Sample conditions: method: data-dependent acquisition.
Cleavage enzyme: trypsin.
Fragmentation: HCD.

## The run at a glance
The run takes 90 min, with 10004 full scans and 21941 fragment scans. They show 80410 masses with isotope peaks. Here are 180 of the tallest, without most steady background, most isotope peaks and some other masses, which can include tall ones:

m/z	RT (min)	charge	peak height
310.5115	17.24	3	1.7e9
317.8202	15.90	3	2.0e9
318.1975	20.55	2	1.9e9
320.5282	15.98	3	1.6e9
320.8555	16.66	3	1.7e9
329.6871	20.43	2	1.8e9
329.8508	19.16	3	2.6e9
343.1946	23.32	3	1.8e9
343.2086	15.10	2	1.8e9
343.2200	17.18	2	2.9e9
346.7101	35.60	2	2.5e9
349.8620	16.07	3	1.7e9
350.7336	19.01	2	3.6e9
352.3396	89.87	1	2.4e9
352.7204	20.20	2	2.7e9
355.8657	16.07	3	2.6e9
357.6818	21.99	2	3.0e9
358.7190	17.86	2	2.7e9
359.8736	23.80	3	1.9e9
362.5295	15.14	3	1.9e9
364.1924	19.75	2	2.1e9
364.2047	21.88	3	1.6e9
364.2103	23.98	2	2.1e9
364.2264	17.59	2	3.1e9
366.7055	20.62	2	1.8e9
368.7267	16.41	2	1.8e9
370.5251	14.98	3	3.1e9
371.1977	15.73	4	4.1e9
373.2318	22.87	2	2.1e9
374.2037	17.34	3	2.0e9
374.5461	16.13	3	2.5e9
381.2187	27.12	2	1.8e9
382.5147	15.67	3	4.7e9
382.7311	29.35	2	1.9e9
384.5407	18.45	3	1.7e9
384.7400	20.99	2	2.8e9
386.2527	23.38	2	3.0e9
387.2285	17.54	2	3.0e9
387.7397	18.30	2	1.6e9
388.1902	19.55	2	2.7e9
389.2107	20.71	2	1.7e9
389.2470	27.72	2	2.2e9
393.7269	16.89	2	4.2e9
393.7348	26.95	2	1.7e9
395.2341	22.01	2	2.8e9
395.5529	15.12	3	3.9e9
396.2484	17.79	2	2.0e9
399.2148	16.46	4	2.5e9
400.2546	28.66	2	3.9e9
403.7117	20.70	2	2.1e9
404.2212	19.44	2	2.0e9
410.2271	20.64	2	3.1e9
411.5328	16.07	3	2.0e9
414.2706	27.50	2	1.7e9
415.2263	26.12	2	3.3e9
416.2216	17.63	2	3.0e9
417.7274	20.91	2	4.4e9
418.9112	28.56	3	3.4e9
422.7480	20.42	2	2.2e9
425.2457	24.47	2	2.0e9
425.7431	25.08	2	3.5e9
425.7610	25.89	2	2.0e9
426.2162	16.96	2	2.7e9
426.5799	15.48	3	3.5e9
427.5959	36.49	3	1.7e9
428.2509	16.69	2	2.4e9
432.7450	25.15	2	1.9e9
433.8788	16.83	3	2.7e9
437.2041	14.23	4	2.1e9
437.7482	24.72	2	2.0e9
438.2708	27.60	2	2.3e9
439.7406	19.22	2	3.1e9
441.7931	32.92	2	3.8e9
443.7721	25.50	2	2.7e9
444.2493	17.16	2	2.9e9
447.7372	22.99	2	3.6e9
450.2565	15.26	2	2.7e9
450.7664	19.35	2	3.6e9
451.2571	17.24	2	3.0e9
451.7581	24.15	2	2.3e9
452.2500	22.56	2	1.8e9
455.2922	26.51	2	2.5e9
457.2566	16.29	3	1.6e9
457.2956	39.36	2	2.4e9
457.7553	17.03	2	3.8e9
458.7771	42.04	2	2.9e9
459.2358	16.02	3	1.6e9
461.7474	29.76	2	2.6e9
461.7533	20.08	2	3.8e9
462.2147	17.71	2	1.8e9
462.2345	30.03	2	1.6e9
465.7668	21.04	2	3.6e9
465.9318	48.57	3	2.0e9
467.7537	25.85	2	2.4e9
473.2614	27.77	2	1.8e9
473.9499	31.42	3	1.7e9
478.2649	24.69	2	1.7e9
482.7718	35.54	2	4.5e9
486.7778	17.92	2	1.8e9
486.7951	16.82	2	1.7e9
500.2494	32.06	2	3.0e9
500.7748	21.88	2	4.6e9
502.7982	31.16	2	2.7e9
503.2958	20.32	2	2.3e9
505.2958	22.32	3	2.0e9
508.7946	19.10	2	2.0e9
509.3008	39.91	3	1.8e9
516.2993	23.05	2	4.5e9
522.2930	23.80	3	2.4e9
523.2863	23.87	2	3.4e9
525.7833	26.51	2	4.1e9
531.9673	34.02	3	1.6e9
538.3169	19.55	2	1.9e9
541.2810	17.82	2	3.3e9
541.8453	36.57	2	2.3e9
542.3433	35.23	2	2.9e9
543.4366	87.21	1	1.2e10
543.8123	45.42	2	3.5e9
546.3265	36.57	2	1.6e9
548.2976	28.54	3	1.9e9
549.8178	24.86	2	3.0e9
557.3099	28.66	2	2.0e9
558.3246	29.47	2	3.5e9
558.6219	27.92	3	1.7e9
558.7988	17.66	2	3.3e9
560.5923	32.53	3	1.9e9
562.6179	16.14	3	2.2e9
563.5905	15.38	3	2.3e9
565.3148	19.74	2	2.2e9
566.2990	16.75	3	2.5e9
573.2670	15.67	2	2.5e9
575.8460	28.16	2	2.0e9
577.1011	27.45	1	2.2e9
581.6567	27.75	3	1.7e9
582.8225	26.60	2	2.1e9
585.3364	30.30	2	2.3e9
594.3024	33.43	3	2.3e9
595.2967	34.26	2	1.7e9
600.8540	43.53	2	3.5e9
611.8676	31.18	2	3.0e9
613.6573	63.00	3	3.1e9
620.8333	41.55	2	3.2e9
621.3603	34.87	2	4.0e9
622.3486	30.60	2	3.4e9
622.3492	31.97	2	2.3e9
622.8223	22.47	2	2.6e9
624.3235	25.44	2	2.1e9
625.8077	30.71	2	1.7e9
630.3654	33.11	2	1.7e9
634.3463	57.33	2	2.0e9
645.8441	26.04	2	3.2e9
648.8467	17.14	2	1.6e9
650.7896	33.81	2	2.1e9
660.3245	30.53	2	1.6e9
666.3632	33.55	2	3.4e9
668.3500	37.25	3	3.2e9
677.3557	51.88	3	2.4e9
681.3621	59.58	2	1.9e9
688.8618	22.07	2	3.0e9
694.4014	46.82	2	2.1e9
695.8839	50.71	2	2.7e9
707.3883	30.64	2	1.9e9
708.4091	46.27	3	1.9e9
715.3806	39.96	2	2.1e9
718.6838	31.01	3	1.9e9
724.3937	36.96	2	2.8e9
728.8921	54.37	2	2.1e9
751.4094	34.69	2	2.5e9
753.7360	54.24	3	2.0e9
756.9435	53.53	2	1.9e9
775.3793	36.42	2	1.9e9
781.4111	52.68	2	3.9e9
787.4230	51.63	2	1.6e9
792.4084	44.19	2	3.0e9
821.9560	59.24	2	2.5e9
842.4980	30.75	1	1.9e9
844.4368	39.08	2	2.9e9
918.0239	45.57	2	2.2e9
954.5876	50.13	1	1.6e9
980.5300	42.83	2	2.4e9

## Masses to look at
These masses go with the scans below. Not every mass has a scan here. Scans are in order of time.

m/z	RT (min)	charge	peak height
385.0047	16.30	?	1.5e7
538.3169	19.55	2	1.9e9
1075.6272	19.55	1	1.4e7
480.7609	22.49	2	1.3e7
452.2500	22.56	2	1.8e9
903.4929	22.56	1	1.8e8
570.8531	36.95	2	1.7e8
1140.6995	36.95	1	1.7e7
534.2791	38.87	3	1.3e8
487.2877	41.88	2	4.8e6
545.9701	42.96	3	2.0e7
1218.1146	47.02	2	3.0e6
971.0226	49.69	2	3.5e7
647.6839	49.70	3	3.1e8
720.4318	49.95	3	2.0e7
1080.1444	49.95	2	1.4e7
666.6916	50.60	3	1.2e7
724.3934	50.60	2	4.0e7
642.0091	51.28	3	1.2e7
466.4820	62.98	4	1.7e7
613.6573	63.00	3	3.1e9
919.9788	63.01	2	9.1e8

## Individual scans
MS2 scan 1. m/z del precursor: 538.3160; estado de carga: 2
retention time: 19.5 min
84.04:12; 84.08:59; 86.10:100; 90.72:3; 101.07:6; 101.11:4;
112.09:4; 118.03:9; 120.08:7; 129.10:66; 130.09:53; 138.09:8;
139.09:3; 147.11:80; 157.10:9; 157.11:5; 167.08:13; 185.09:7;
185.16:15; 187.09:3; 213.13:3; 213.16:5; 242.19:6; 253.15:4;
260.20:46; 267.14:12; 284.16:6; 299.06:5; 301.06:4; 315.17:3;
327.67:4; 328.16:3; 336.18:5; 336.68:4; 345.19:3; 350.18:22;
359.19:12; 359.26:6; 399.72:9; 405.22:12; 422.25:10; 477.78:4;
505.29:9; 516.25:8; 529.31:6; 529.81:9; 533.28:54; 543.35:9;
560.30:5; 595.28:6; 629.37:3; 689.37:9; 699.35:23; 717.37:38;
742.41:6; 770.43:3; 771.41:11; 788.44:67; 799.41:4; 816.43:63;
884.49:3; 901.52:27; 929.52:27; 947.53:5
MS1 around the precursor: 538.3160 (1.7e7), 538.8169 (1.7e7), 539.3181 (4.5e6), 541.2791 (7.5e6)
Match: RTFQPSVLK 99%
Peak assignments: 84.04 (immonium Q-NH3) | 84.08 (immonium K-NH3) | 86.10 (immonium L/I) | 101.07 (immonium Q) | 101.11 (immonium K) | 112.09 (immonium R-NH3) | 120.08 (immonium F) | 129.10 (y1-H2O) | 130.09 (y1-NH3) | 147.11 (y1) | 157.10 (internal-PS-CO) | 167.08 (internal-PS-H2O) | 185.09 (internal-PS) | 185.16 (internal-VL-CO) | 213.16 (internal-VL) | 242.19 (y2-H2O) | 260.20 (y2) | 267.14 (b4²⁺) | 284.16 (internal-PSV) | 350.18 (b6-H2O²⁺) | 359.19 (b6²⁺) | 359.26 (y3) | 399.72 (b7-H2O²⁺) | 405.22 (b3) | 505.29 (a4) | 516.25 (b4-NH3) | 529.31 (precursor-H2O²⁺) | 529.81 (precursor-NH3²⁺) | 533.28 (b4) | 543.35 (y5) | 689.37 (a6) | 699.35 (b6-H2O) | 717.37 (b6) | 788.44 (a7) | 799.41 (b7-NH3) | 816.43 (b7) | 901.52 (a8) | 929.52 (b8)

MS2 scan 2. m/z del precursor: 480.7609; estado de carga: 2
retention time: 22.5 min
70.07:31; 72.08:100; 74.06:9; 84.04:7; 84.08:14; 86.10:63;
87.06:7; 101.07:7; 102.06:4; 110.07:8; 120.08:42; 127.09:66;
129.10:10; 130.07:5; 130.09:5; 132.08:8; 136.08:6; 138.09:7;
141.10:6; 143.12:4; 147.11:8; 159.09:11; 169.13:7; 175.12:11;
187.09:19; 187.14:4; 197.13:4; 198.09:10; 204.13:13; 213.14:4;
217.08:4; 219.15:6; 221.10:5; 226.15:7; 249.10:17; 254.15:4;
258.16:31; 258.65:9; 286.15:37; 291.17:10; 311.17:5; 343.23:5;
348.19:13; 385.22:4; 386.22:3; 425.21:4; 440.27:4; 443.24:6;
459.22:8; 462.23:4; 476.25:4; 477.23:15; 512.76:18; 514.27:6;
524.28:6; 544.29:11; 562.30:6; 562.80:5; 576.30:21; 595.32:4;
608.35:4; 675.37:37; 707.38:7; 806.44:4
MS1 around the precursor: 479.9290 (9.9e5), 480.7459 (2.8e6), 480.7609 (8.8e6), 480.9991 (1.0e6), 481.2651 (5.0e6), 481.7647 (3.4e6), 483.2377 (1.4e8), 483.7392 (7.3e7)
Match: VWVVE(+57.02)GSK 30%; alternatively VWVVEGSK(+57.02) 5%; alternatively something unlisted 65%
Same sequence; the site is what is uncertain.
Peak assignments, taking the likeliest candidate: 72.08 (immonium V) | 84.08 (immonium K-NH3) | 129.10 (y1-H2O) | 130.09 (y1-NH3) | 147.11 (y1) | 159.09 (immonium W) | 258.16 (a2) | 286.15 (b2) | 291.17 (y3) | 385.22 (b3) | 459.22 (y4-H2O) | 477.23 (y4) | 576.30 (y5) | 675.37 (y6)

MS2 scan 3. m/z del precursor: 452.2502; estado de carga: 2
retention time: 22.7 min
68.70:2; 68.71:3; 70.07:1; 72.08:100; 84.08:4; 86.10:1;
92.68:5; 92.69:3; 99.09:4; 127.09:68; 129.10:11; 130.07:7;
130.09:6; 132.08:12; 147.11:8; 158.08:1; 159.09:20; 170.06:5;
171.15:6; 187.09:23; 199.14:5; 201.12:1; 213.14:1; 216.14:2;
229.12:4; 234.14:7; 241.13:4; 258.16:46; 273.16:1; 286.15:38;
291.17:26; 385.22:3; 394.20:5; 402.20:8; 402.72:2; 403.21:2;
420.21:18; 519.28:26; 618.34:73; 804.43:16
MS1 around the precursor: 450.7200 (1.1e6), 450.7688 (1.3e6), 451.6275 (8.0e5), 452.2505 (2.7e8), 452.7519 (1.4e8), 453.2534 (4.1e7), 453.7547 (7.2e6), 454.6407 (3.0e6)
Match: VWVVEGSK 99%
Peak assignments: 72.08 (immonium V) | 84.08 (immonium K-NH3) | 129.10 (y1-H2O) | 130.09 (y1-NH3) | 147.11 (y1) | 159.09 (immonium W) | 171.15 (internal-VV-CO) | 199.14 (internal-VV) | 201.12 (internal-VE-CO) | 216.14 (y2-H2O) | 229.12 (internal-VE) | 234.14 (y2) | 258.16 (a2) | 273.16 (y3-H2O) | 286.15 (b2) | 291.17 (y3) | 385.22 (b3) | 394.20 (y7-NH3²⁺) | 402.20 (y4-H2O) | 402.72 (y7²⁺) | 420.21 (y4) | 519.28 (y5) | 618.34 (y6) | 804.43 (y7)

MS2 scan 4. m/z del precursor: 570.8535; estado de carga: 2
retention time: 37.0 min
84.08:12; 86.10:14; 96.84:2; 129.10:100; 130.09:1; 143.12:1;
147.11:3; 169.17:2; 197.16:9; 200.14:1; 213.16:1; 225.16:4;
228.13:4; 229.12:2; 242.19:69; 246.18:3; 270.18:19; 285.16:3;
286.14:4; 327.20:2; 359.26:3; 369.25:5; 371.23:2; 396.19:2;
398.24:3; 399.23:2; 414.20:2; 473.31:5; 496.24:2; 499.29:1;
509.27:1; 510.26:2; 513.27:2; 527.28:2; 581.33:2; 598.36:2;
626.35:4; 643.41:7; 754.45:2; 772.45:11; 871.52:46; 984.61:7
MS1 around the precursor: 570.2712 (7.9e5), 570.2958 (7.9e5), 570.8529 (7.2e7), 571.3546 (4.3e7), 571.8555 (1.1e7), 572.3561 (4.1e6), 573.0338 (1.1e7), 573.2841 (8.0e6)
Match: (+43.01)-IIVEGINLVK 90%
Peak assignments: 84.08 (immonium K-NH3) | 86.10 (immonium L/I) | 129.10 (a1) | 130.09 (y1-NH3) | 147.11 (y1) | 200.14 (internal-IN-CO) | 213.16 (internal-IV) | 228.13 (internal-IN) | 229.12 (internal-VE) | 242.19 (a2) | 246.18 (y2) | 270.18 (b2) | 285.16 (internal-GIN) | 286.14 (internal-VEG) | 327.20 (internal-NLV) | 359.26 (y3) | 369.25 (b3) | 398.24 (internal-GINL) | 414.20 (internal-EGIN) | 473.31 (y4) | 643.41 (y6) | 754.45 (y7-H2O) | 772.45 (y7) | 871.52 (y8) | 984.61 (y9)

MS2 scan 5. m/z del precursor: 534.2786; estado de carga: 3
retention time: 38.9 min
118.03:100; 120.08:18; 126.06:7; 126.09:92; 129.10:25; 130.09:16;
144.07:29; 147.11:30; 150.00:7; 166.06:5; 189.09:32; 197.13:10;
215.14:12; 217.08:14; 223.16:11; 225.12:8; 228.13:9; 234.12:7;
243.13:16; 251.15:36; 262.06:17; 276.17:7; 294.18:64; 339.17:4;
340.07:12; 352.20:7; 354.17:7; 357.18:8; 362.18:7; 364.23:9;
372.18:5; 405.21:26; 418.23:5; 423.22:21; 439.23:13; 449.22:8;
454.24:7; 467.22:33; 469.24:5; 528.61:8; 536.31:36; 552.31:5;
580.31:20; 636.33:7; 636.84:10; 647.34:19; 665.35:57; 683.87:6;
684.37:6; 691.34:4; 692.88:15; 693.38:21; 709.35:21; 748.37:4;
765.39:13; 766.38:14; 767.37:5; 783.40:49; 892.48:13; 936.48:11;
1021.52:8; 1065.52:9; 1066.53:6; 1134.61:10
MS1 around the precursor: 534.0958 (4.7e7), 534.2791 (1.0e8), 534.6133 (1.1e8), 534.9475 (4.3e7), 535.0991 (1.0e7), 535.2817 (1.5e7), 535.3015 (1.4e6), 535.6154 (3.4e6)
Match: DTLHLEGK(+42.01)ELEFK 45%; alternatively DTIHLEGK(+42.01)ELEFK 45%
I/L variants: identical fragment masses.
Peak assignments, taking the likeliest candidate: 120.08 (immonium F) | 126.09 (immonium K(ac)-NH3) | 129.10 (y1-H2O) | 130.09 (y1-NH3) | 147.11 (y1) | 189.09 (a2) | 197.13 (internal-TL-H2O) | 215.14 (internal-TL) | 217.08 (b2) | 223.16 (internal-LH-CO) | 225.12 (internal-LE-H2O) | 228.13 (internal-GK(+42.01)) | 243.13 (internal-LE) | 251.15 (internal-LH) | 276.17 (y2-H2O) | 294.18 (y2) | 339.17 (internal-EGK(+42.01)-H2O) | 352.20 (internal-TLH) | 354.17 (internal-ELE-H2O) | 357.18 (internal-EGK(+42.01)) | 364.23 (internal-LHL) | 372.18 (internal-ELE) | 405.21 (y3-H2O) | 418.23 (y6²⁺) | 423.22 (y3) | 439.23 (a4) | 449.22 (b4-H2O) | 467.22 (b4) | 536.31 (y4) | 552.31 (a5) | 580.31 (b5) | 636.33 (y10²⁺) | 636.84 (y10²⁺ 13C) | 647.34 (y5-H2O) | 665.35 (y5) | 683.87 (y11-H2O²⁺) | 684.37 (y11-H2O²⁺ 13C) | 691.34 (b6-H2O) | 692.88 (y11²⁺) | 693.38 (y11²⁺ 13C) | 709.35 (b6) | 892.48 (y7) | 936.48 (b8) | 1021.52 (y8) | 1065.52 (b9) | 1134.61 (y9)

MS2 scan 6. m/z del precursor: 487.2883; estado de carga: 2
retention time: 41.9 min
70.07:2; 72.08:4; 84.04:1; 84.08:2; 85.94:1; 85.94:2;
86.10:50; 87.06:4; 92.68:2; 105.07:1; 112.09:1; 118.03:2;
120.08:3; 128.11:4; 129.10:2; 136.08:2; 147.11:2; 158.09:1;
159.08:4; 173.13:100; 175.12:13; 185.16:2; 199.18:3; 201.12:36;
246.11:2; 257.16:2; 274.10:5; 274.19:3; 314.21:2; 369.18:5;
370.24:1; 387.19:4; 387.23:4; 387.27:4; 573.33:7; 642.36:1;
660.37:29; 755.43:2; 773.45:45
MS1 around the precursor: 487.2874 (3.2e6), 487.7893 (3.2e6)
Match: SILSE(+57.02)LVR 90%
Peak assignments: 72.08 (immonium V) | 86.10 (immonium L/I) | 112.09 (immonium R-NH3) | 158.09 (y1-NH3) | 173.13 (a2) | 175.12 (y1) | 201.12 (b2) | 246.11 (internal-SE(+57.02)-CO) | 257.16 (y2-NH3) | 274.10 (internal-SE(+57.02)) | 274.19 (y2) | 314.21 (b3) | 370.24 (y3-NH3) | 387.23 (y6²⁺) | 387.27 (y3) | 573.33 (y4) | 642.36 (y5-H2O) | 660.37 (y5) | 773.45 (y6)

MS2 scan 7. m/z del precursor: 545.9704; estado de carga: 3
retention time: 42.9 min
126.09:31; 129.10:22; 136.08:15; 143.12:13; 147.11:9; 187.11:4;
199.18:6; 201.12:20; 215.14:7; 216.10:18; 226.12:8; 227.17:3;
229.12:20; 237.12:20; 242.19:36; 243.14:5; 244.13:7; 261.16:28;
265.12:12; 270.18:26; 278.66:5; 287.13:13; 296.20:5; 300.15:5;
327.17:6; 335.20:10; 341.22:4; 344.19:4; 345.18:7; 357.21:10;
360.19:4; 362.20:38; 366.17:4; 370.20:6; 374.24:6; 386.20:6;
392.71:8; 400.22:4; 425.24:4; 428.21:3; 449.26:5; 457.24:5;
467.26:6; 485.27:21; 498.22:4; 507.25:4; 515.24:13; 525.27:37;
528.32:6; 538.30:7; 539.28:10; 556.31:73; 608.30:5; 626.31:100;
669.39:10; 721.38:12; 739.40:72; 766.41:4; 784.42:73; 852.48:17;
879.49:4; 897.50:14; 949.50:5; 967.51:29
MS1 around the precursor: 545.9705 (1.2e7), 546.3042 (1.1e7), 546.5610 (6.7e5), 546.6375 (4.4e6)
Match: K(+42.01)VSQALDILTYTNK 55%; alternatively (+42.01)-KVSQALDILTYTNK 30%; alternatively something unlisted 15%
Same sequence; the site is what is uncertain.
Peak assignments, taking the likeliest candidate: 126.09 (immonium K(ac)-NH3) | 129.10 (y1-H2O) | 136.08 (immonium Y) | 143.12 (a1) | 147.11 (y1) | 187.11 (internal-VS) | 199.18 (internal-IL-CO) | 201.12 (internal-LD-CO) | 215.14 (internal-LT) | 216.10 (internal-SQ) | 227.17 (internal-IL) | 229.12 (internal-LD) | 237.12 (internal-TY-CO) | 242.19 (a2) | 243.14 (y2-H2O) | 244.13 (y2-NH3) | 261.16 (y2) | 265.12 (internal-TY) | 270.18 (b2) | 278.66 (b5²⁺) | 287.13 (internal-SQA) | 300.15 (internal-ALD) | 335.20 (b6²⁺) | 344.19 (y3-H2O) | 345.18 (y3-NH3) | 357.21 (b3) | 362.20 (y3) | 366.17 (internal-TYT) | 370.20 (y6²⁺) | 386.20 (internal-VSQA) | 392.71 (b7²⁺) | 400.22 (internal-SQAL) | 428.21 (internal-QALD) | 449.26 (b8²⁺) | 467.26 (b4-H2O) | 485.27 (b4) | 507.25 (y4-H2O) | 525.27 (y4) | 528.32 (a5) | 538.30 (b5-H2O) | 539.28 (b5-NH3) | 556.31 (b5) | 608.30 (y5-H2O) | 626.31 (y5) | 669.39 (b6) | 721.38 (y6-H2O) | 739.40 (y6) | 766.41 (b7-H2O) | 784.42 (b7) | 852.48 (y7) | 879.49 (b8-H2O) | 897.50 (b8) | 949.50 (y8-H2O) | 967.51 (y8)

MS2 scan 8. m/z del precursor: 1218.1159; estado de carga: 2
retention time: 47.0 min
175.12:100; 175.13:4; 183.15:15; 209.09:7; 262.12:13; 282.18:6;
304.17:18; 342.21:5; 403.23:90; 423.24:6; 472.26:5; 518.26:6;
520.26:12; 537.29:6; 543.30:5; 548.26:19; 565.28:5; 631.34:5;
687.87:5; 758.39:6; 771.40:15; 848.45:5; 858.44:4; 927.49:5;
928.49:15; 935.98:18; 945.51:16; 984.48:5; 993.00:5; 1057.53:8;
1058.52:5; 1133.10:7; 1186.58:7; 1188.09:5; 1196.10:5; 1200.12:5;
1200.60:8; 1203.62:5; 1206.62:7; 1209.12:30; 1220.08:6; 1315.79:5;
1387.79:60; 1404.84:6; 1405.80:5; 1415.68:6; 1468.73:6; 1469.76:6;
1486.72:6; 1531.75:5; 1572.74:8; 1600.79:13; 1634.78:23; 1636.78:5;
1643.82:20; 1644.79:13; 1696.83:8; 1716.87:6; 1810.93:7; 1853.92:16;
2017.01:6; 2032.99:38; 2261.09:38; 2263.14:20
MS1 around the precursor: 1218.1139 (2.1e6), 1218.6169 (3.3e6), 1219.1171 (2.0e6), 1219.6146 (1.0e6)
Match: VGFFNPIASEK(+42.01)EEGTRLDLDR 40%; alternatively something unlisted 60%
Peak assignments: 175.12 (y1) | 262.12 (internal-FN) | 282.18 (internal-PIA) | 304.17 (b3) | 403.23 (y3) | 518.26 (y4) | 537.29 (a5) | 548.26 (b5-NH3) | 565.28 (b5) | 631.34 (y5) | 758.39 (b7-NH3) | 928.49 (y8-NH3) | 935.98 (y16²⁺) | 945.51 (y8) | 984.48 (y17-NH3²⁺) | 993.00 (y17²⁺) | 1057.53 (y9-NH3) | 1186.58 (y10-NH3) | 1572.74 (y13-NH3) | 1853.92 (y16-NH3) | 2032.99 (b18) | 2261.09 (b20)

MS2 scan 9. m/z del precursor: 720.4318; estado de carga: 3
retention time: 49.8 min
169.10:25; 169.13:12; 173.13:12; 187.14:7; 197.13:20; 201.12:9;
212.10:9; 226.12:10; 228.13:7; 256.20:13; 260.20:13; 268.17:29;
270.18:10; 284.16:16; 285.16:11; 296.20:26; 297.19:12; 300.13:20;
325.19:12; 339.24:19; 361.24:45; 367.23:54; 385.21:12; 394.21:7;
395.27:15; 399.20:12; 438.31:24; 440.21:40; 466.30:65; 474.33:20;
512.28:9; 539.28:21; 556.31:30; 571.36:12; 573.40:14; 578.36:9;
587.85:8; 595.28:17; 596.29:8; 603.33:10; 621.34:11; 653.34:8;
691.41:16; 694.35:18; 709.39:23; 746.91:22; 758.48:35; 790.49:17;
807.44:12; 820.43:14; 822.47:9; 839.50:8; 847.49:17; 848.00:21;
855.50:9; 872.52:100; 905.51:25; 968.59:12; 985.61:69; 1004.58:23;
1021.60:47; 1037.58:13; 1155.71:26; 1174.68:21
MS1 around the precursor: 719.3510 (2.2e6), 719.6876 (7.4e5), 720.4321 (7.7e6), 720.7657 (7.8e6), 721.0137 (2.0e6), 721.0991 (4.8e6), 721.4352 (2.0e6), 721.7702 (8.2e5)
Match: APVVVPAGVDVK(+42.01)INGQVITIK 90%
Peak assignments: 169.10 (b2) | 169.13 (internal-PV-CO) | 197.13 (internal-PV) | 226.12 (internal-PAG) | 228.13 (internal-IN) | 260.20 (y2) | 268.17 (b3) | 270.18 (internal-VK(+42.01)) | 285.16 (internal-ING) | 296.20 (internal-PVV) | 300.13 (internal-NGQ) | 325.19 (internal-VPAG) | 339.24 (a4) | 361.24 (y3) | 367.23 (b4) | 385.21 (internal-DVK(+42.01)) | 395.27 (internal-PVVV) | 399.20 (internal-NGQV) | 438.31 (a5) | 440.21 (internal-PAGVD) | 466.30 (b5) | 474.33 (y4) | 539.28 (internal-PAGVDV) | 573.40 (y5) | 578.36 (y10²⁺) | 587.85 (b12²⁺) | 691.41 (b8) | 758.48 (y7) | 790.49 (b9) | 847.49 (y16²⁺) | 848.00 (y16²⁺ 13C) | 855.50 (y8-NH3) | 872.52 (y8) | 905.51 (b10) | 968.59 (y9-NH3) | 985.61 (y9) | 1004.58 (b11) | 1155.71 (y10) | 1174.68 (b12)

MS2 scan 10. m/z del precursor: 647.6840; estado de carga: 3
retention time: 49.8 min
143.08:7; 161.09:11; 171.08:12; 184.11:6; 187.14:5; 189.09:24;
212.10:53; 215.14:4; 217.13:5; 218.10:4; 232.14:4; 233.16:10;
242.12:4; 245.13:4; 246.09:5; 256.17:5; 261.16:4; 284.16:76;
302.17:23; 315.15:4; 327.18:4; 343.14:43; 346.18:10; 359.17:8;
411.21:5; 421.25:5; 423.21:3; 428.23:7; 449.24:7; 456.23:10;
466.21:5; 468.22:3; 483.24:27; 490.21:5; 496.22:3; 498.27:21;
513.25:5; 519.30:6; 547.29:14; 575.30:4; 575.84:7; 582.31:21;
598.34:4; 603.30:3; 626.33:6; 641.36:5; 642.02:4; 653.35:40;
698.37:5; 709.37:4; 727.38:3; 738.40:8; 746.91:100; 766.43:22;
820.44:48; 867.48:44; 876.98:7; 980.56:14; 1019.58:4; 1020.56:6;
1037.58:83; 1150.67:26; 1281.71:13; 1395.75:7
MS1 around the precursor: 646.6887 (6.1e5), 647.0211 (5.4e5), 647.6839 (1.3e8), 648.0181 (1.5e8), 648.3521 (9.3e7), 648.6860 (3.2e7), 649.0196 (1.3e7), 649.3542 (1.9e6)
Match: STIFPNMIGLTIAVHNGR 99%
Peak assignments: 161.09 (a2) | 171.08 (b2-H2O) | 184.11 (internal-PN-CO) | 187.14 (internal-TI-CO) | 189.09 (b2) | 212.10 (internal-PN) | 215.14 (internal-TI) | 217.13 (internal-FP-CO) | 218.10 (internal-NM-CO) | 232.14 (y2) | 233.16 (internal-IF-CO) | 242.12 (y4²⁺) | 245.13 (internal-FP) | 246.09 (internal-NM) | 261.16 (internal-IF) | 284.16 (b3-H2O) | 302.17 (b3) | 327.18 (y6²⁺) | 343.14 (internal-PNM) | 346.18 (y3) | 359.17 (internal-FPN) | 421.25 (a4) | 449.24 (b4) | 456.23 (internal-PNMI) | 466.21 (y4-NH3) | 483.24 (y4) | 490.21 (internal-FPNM) | 513.25 (internal-PNMIG) | 519.30 (y10²⁺) | 547.29 (y15³⁺) | 575.84 (y11²⁺) | 582.31 (y5) | 626.33 (internal-PNMIGL) | 641.36 (y12²⁺) | 653.35 (y6) | 698.37 (y13²⁺) | 738.40 (y14-NH3²⁺) | 746.91 (y14²⁺) | 766.43 (y7) | 820.44 (y15²⁺) | 867.48 (y8) | 876.98 (y16²⁺) | 980.56 (y9) | 1019.58 (y10-H2O) | 1020.56 (y10-NH3) | 1037.58 (y10) | 1150.67 (y11) | 1281.71 (y12) | 1395.75 (y13)

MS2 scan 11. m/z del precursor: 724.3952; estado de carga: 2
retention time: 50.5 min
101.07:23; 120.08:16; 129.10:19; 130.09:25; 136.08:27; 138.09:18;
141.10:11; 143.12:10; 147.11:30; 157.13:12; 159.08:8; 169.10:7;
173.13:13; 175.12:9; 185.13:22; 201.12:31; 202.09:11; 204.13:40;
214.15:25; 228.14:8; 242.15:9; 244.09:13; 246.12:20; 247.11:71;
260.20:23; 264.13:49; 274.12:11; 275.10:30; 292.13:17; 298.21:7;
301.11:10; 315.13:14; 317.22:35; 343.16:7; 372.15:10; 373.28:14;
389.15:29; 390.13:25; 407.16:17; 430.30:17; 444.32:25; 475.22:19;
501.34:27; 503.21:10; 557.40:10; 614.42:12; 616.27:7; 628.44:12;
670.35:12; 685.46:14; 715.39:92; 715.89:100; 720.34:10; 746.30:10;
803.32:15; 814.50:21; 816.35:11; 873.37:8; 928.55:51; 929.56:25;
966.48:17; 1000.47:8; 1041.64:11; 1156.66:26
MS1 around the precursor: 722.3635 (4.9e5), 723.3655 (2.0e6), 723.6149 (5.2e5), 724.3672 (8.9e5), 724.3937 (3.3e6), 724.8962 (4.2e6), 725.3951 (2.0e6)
Match: no confident match

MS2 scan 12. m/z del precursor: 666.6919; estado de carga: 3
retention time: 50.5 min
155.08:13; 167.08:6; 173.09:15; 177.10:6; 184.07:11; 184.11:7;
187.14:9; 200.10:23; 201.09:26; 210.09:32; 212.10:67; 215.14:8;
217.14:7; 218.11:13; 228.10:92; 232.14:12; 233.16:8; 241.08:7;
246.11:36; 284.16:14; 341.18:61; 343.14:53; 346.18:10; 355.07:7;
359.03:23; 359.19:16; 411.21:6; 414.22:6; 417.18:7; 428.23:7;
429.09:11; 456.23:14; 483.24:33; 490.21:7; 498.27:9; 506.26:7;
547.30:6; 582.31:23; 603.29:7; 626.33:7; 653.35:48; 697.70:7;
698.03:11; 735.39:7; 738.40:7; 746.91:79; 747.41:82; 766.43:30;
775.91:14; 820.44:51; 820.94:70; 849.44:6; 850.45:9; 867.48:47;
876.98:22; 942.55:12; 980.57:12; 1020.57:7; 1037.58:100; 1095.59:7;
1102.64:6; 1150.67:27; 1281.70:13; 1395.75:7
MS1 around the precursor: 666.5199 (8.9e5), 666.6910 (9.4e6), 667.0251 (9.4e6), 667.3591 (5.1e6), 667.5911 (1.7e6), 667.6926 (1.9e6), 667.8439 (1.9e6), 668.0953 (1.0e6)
Compared with scan 10, this peptide measures about 57.02 Da heavier. Shared peaks include scan 10's y10, y11, y12, y13, y14²⁺, y15²⁺, y15³⁺ and y16²⁺. Shifted by that mass: that scan's b2 to 246.11, b3 to 359.19, b4 to 506.26.
Match: (+57.02)-STIFPNMIGLTIAVHNGR 70%; alternatively something unlisted 30%
Peak assignments: 184.11 (internal-PN-CO) | 187.14 (internal-TI-CO) | 212.10 (internal-PN) | 215.14 (internal-TI) | 218.11 (a2) | 228.10 (b2-H2O) | 232.14 (y2) | 246.11 (b2) | 341.18 (b3-H2O) | 343.14 (internal-PNM) | 346.18 (y3) | 359.19 (b3) | 456.23 (internal-PNMI) | 483.24 (y4) | 490.21 (internal-FPNM) | 506.26 (b4) | 547.30 (y15³⁺) | 582.31 (y5) | 626.33 (internal-PNMIGL) | 653.35 (y6) | 738.40 (y14-NH3²⁺) | 746.91 (y14²⁺) | 747.41 (y14²⁺ 13C) | 766.43 (y7) | 820.44 (y15²⁺) | 820.94 (y15²⁺ 13C) | 850.45 (y8-NH3) | 867.48 (y8) | 876.98 (y16²⁺) | 980.57 (y9) | 1037.58 (y10) | 1150.67 (y11) | 1281.70 (y12) | 1395.75 (y13)

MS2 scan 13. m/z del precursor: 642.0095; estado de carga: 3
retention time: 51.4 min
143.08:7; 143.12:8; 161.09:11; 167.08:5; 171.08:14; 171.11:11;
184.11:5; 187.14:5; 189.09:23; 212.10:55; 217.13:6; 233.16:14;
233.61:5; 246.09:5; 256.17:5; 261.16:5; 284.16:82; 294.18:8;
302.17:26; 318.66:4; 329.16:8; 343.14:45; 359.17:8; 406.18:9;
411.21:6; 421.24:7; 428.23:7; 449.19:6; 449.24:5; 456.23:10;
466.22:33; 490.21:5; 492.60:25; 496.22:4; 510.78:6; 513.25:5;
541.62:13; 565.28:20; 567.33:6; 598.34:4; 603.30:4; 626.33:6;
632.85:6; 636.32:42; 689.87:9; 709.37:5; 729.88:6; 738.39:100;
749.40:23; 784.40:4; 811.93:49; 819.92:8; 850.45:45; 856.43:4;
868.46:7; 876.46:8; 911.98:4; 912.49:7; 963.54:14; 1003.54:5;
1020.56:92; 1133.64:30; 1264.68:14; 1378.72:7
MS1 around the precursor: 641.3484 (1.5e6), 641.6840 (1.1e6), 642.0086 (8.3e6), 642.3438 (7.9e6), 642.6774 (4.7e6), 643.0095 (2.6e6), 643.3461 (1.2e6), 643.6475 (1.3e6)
Relative to scan 10, this peptide measures about 17.02 Da lighter. Shared peaks include that scan's b2, b3 and b4. Shifted by that mass, divided by the ion's charge: scan 10's y3 to 329.16, y4 to 466.22, y4²⁺ to 233.61, y5 to 565.28, y6 to 636.32.
Match: STIFPNMIGLTIAVHN(-17.03)GR 70%; alternatively something unlisted 30%
Peak assignments: 143.12 (internal-IG-CO) | 161.09 (a2) | 171.08 (b2-H2O) | 171.11 (internal-IG) | 184.11 (internal-PN-CO) | 189.09 (b2) | 212.10 (internal-PN) | 233.16 (internal-IF-CO) | 233.61 (y4²⁺) | 246.09 (internal-NM) | 261.16 (internal-IF) | 284.16 (b3-H2O) | 302.17 (b3) | 318.66 (y6²⁺) | 329.16 (y3) | 343.14 (internal-PNM) | 359.17 (internal-FPN) | 421.24 (a4) | 449.19 (y4-NH3) | 449.24 (b4) | 456.23 (internal-PNMI) | 466.22 (y4) | 490.21 (internal-FPNM) | 510.78 (y10²⁺) | 513.25 (internal-PNMIG) | 541.62 (y15³⁺) | 565.28 (y5) | 567.33 (y11²⁺) | 626.33 (internal-PNMIGL) | 632.85 (y12²⁺) | 636.32 (y6) | 689.87 (y13²⁺) | 729.88 (y14-NH3²⁺) | 738.39 (y14²⁺) | 749.40 (y7) | 811.93 (y15²⁺) | 850.45 (y8) | 868.46 (y16²⁺) | 963.54 (y9) | 1003.54 (y10-NH3) | 1020.56 (y10) | 1133.64 (y11) | 1264.68 (y12) | 1378.72 (y13)

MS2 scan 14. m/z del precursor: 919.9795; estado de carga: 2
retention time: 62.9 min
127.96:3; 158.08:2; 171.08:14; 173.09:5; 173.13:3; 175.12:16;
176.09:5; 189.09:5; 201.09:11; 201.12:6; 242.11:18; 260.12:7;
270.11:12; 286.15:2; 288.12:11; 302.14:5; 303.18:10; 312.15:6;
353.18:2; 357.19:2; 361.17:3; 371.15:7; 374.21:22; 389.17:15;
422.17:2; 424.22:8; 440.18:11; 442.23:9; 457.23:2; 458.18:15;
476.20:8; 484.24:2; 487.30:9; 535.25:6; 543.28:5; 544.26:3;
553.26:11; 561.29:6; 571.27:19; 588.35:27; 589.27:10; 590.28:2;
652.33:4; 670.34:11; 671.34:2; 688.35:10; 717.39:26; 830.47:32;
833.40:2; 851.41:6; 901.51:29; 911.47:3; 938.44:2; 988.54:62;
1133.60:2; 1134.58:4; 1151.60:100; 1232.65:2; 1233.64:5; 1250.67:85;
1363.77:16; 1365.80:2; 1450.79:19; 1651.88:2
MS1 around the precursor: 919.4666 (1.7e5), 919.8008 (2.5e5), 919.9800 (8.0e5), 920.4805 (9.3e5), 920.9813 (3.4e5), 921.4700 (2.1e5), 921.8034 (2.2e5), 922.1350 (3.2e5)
Match: STAESIVYSALETLAQR 99%
Peak assignments: 171.08 (b2-H2O) | 173.09 (internal-TA) | 173.13 (internal-SI-CO) | 175.12 (y1) | 189.09 (b2) | 201.09 (internal-AE) | 201.12 (internal-SI) | 242.11 (b3-H2O) | 260.12 (b3) | 270.11 (internal-AES-H2O) | 286.15 (y2-NH3) | 288.12 (internal-AES) | 302.14 (internal-TAE) | 303.18 (y2) | 357.19 (y3-NH3) | 361.17 (a4) | 371.15 (b4-H2O) | 374.21 (y3) | 389.17 (b4) | 458.18 (b5-H2O) | 476.20 (b5) | 487.30 (y4) | 571.27 (b6-H2O) | 588.35 (y5) | 670.34 (b7-H2O) | 688.35 (b7) | 717.39 (y6) | 830.47 (y7) | 833.40 (b8-H2O) | 851.41 (b8) | 901.51 (y8) | 911.47 (precursor-NH3²⁺) | 938.44 (b9) | 988.54 (y9) | 1133.60 (y10-H2O) | 1134.58 (y10-NH3) | 1151.60 (y10) | 1232.65 (y11-H2O) | 1233.64 (y11-NH3) | 1250.67 (y11) | 1363.77 (y12) | 1450.79 (y13)

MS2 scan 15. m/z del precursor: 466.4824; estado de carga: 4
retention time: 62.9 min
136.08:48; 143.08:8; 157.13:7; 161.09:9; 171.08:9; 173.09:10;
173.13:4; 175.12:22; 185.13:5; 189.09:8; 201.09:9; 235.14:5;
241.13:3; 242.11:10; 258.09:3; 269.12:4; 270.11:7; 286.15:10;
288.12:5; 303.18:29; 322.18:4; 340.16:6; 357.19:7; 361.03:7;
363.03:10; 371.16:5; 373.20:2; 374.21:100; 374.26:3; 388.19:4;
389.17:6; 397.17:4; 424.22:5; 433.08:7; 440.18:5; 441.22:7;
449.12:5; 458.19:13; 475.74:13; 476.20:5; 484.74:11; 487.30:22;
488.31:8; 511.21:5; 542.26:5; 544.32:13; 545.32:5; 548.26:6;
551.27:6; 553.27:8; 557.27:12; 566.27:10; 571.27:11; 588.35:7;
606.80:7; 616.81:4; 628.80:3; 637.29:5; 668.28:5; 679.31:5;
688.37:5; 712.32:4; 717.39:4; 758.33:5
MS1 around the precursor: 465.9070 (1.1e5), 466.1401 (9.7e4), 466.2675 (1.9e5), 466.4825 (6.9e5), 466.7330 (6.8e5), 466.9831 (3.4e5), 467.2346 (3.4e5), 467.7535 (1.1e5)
Match: no reliable match

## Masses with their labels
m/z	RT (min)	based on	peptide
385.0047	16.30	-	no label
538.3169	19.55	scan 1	RTFQPSVLK
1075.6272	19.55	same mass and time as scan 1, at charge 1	RTFQPSVLK
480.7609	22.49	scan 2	VWVVE(+57.02)GSK (only a guess)
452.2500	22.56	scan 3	VWVVEGSK
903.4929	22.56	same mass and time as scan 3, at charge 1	VWVVEGSK
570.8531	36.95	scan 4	(+43.01)-IIVEGINLVK
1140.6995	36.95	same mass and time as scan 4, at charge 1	(+43.01)-IIVEGINLVK
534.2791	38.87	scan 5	DTLHLEGK(+42.01)ELEFK (I or L uncertain)
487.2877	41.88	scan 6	SILSE(+57.02)LVR
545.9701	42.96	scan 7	K(+42.01)VSQALDILTYTNK (site uncertain)
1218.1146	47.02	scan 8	VGFFNPIASEK(+42.01)EEGTRLDLDR (only a guess)
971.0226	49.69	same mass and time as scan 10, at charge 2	STIFPNMIGLTIAVHNGR
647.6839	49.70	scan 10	STIFPNMIGLTIAVHNGR
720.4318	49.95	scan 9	APVVVPAGVDVK(+42.01)INGQVITIK
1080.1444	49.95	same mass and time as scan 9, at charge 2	APVVVPAGVDVK(+42.01)INGQVITIK
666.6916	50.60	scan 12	(+57.02)-STIFPNMIGLTIAVHNGR (uncertain)
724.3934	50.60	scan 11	no label
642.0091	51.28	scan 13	STIFPNMIGLTIAVHN(-17.03)GR (uncertain)
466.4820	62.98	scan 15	no label
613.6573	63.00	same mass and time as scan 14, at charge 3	STAESIVYSALETLAQR
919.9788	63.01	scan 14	STAESIVYSALETLAQR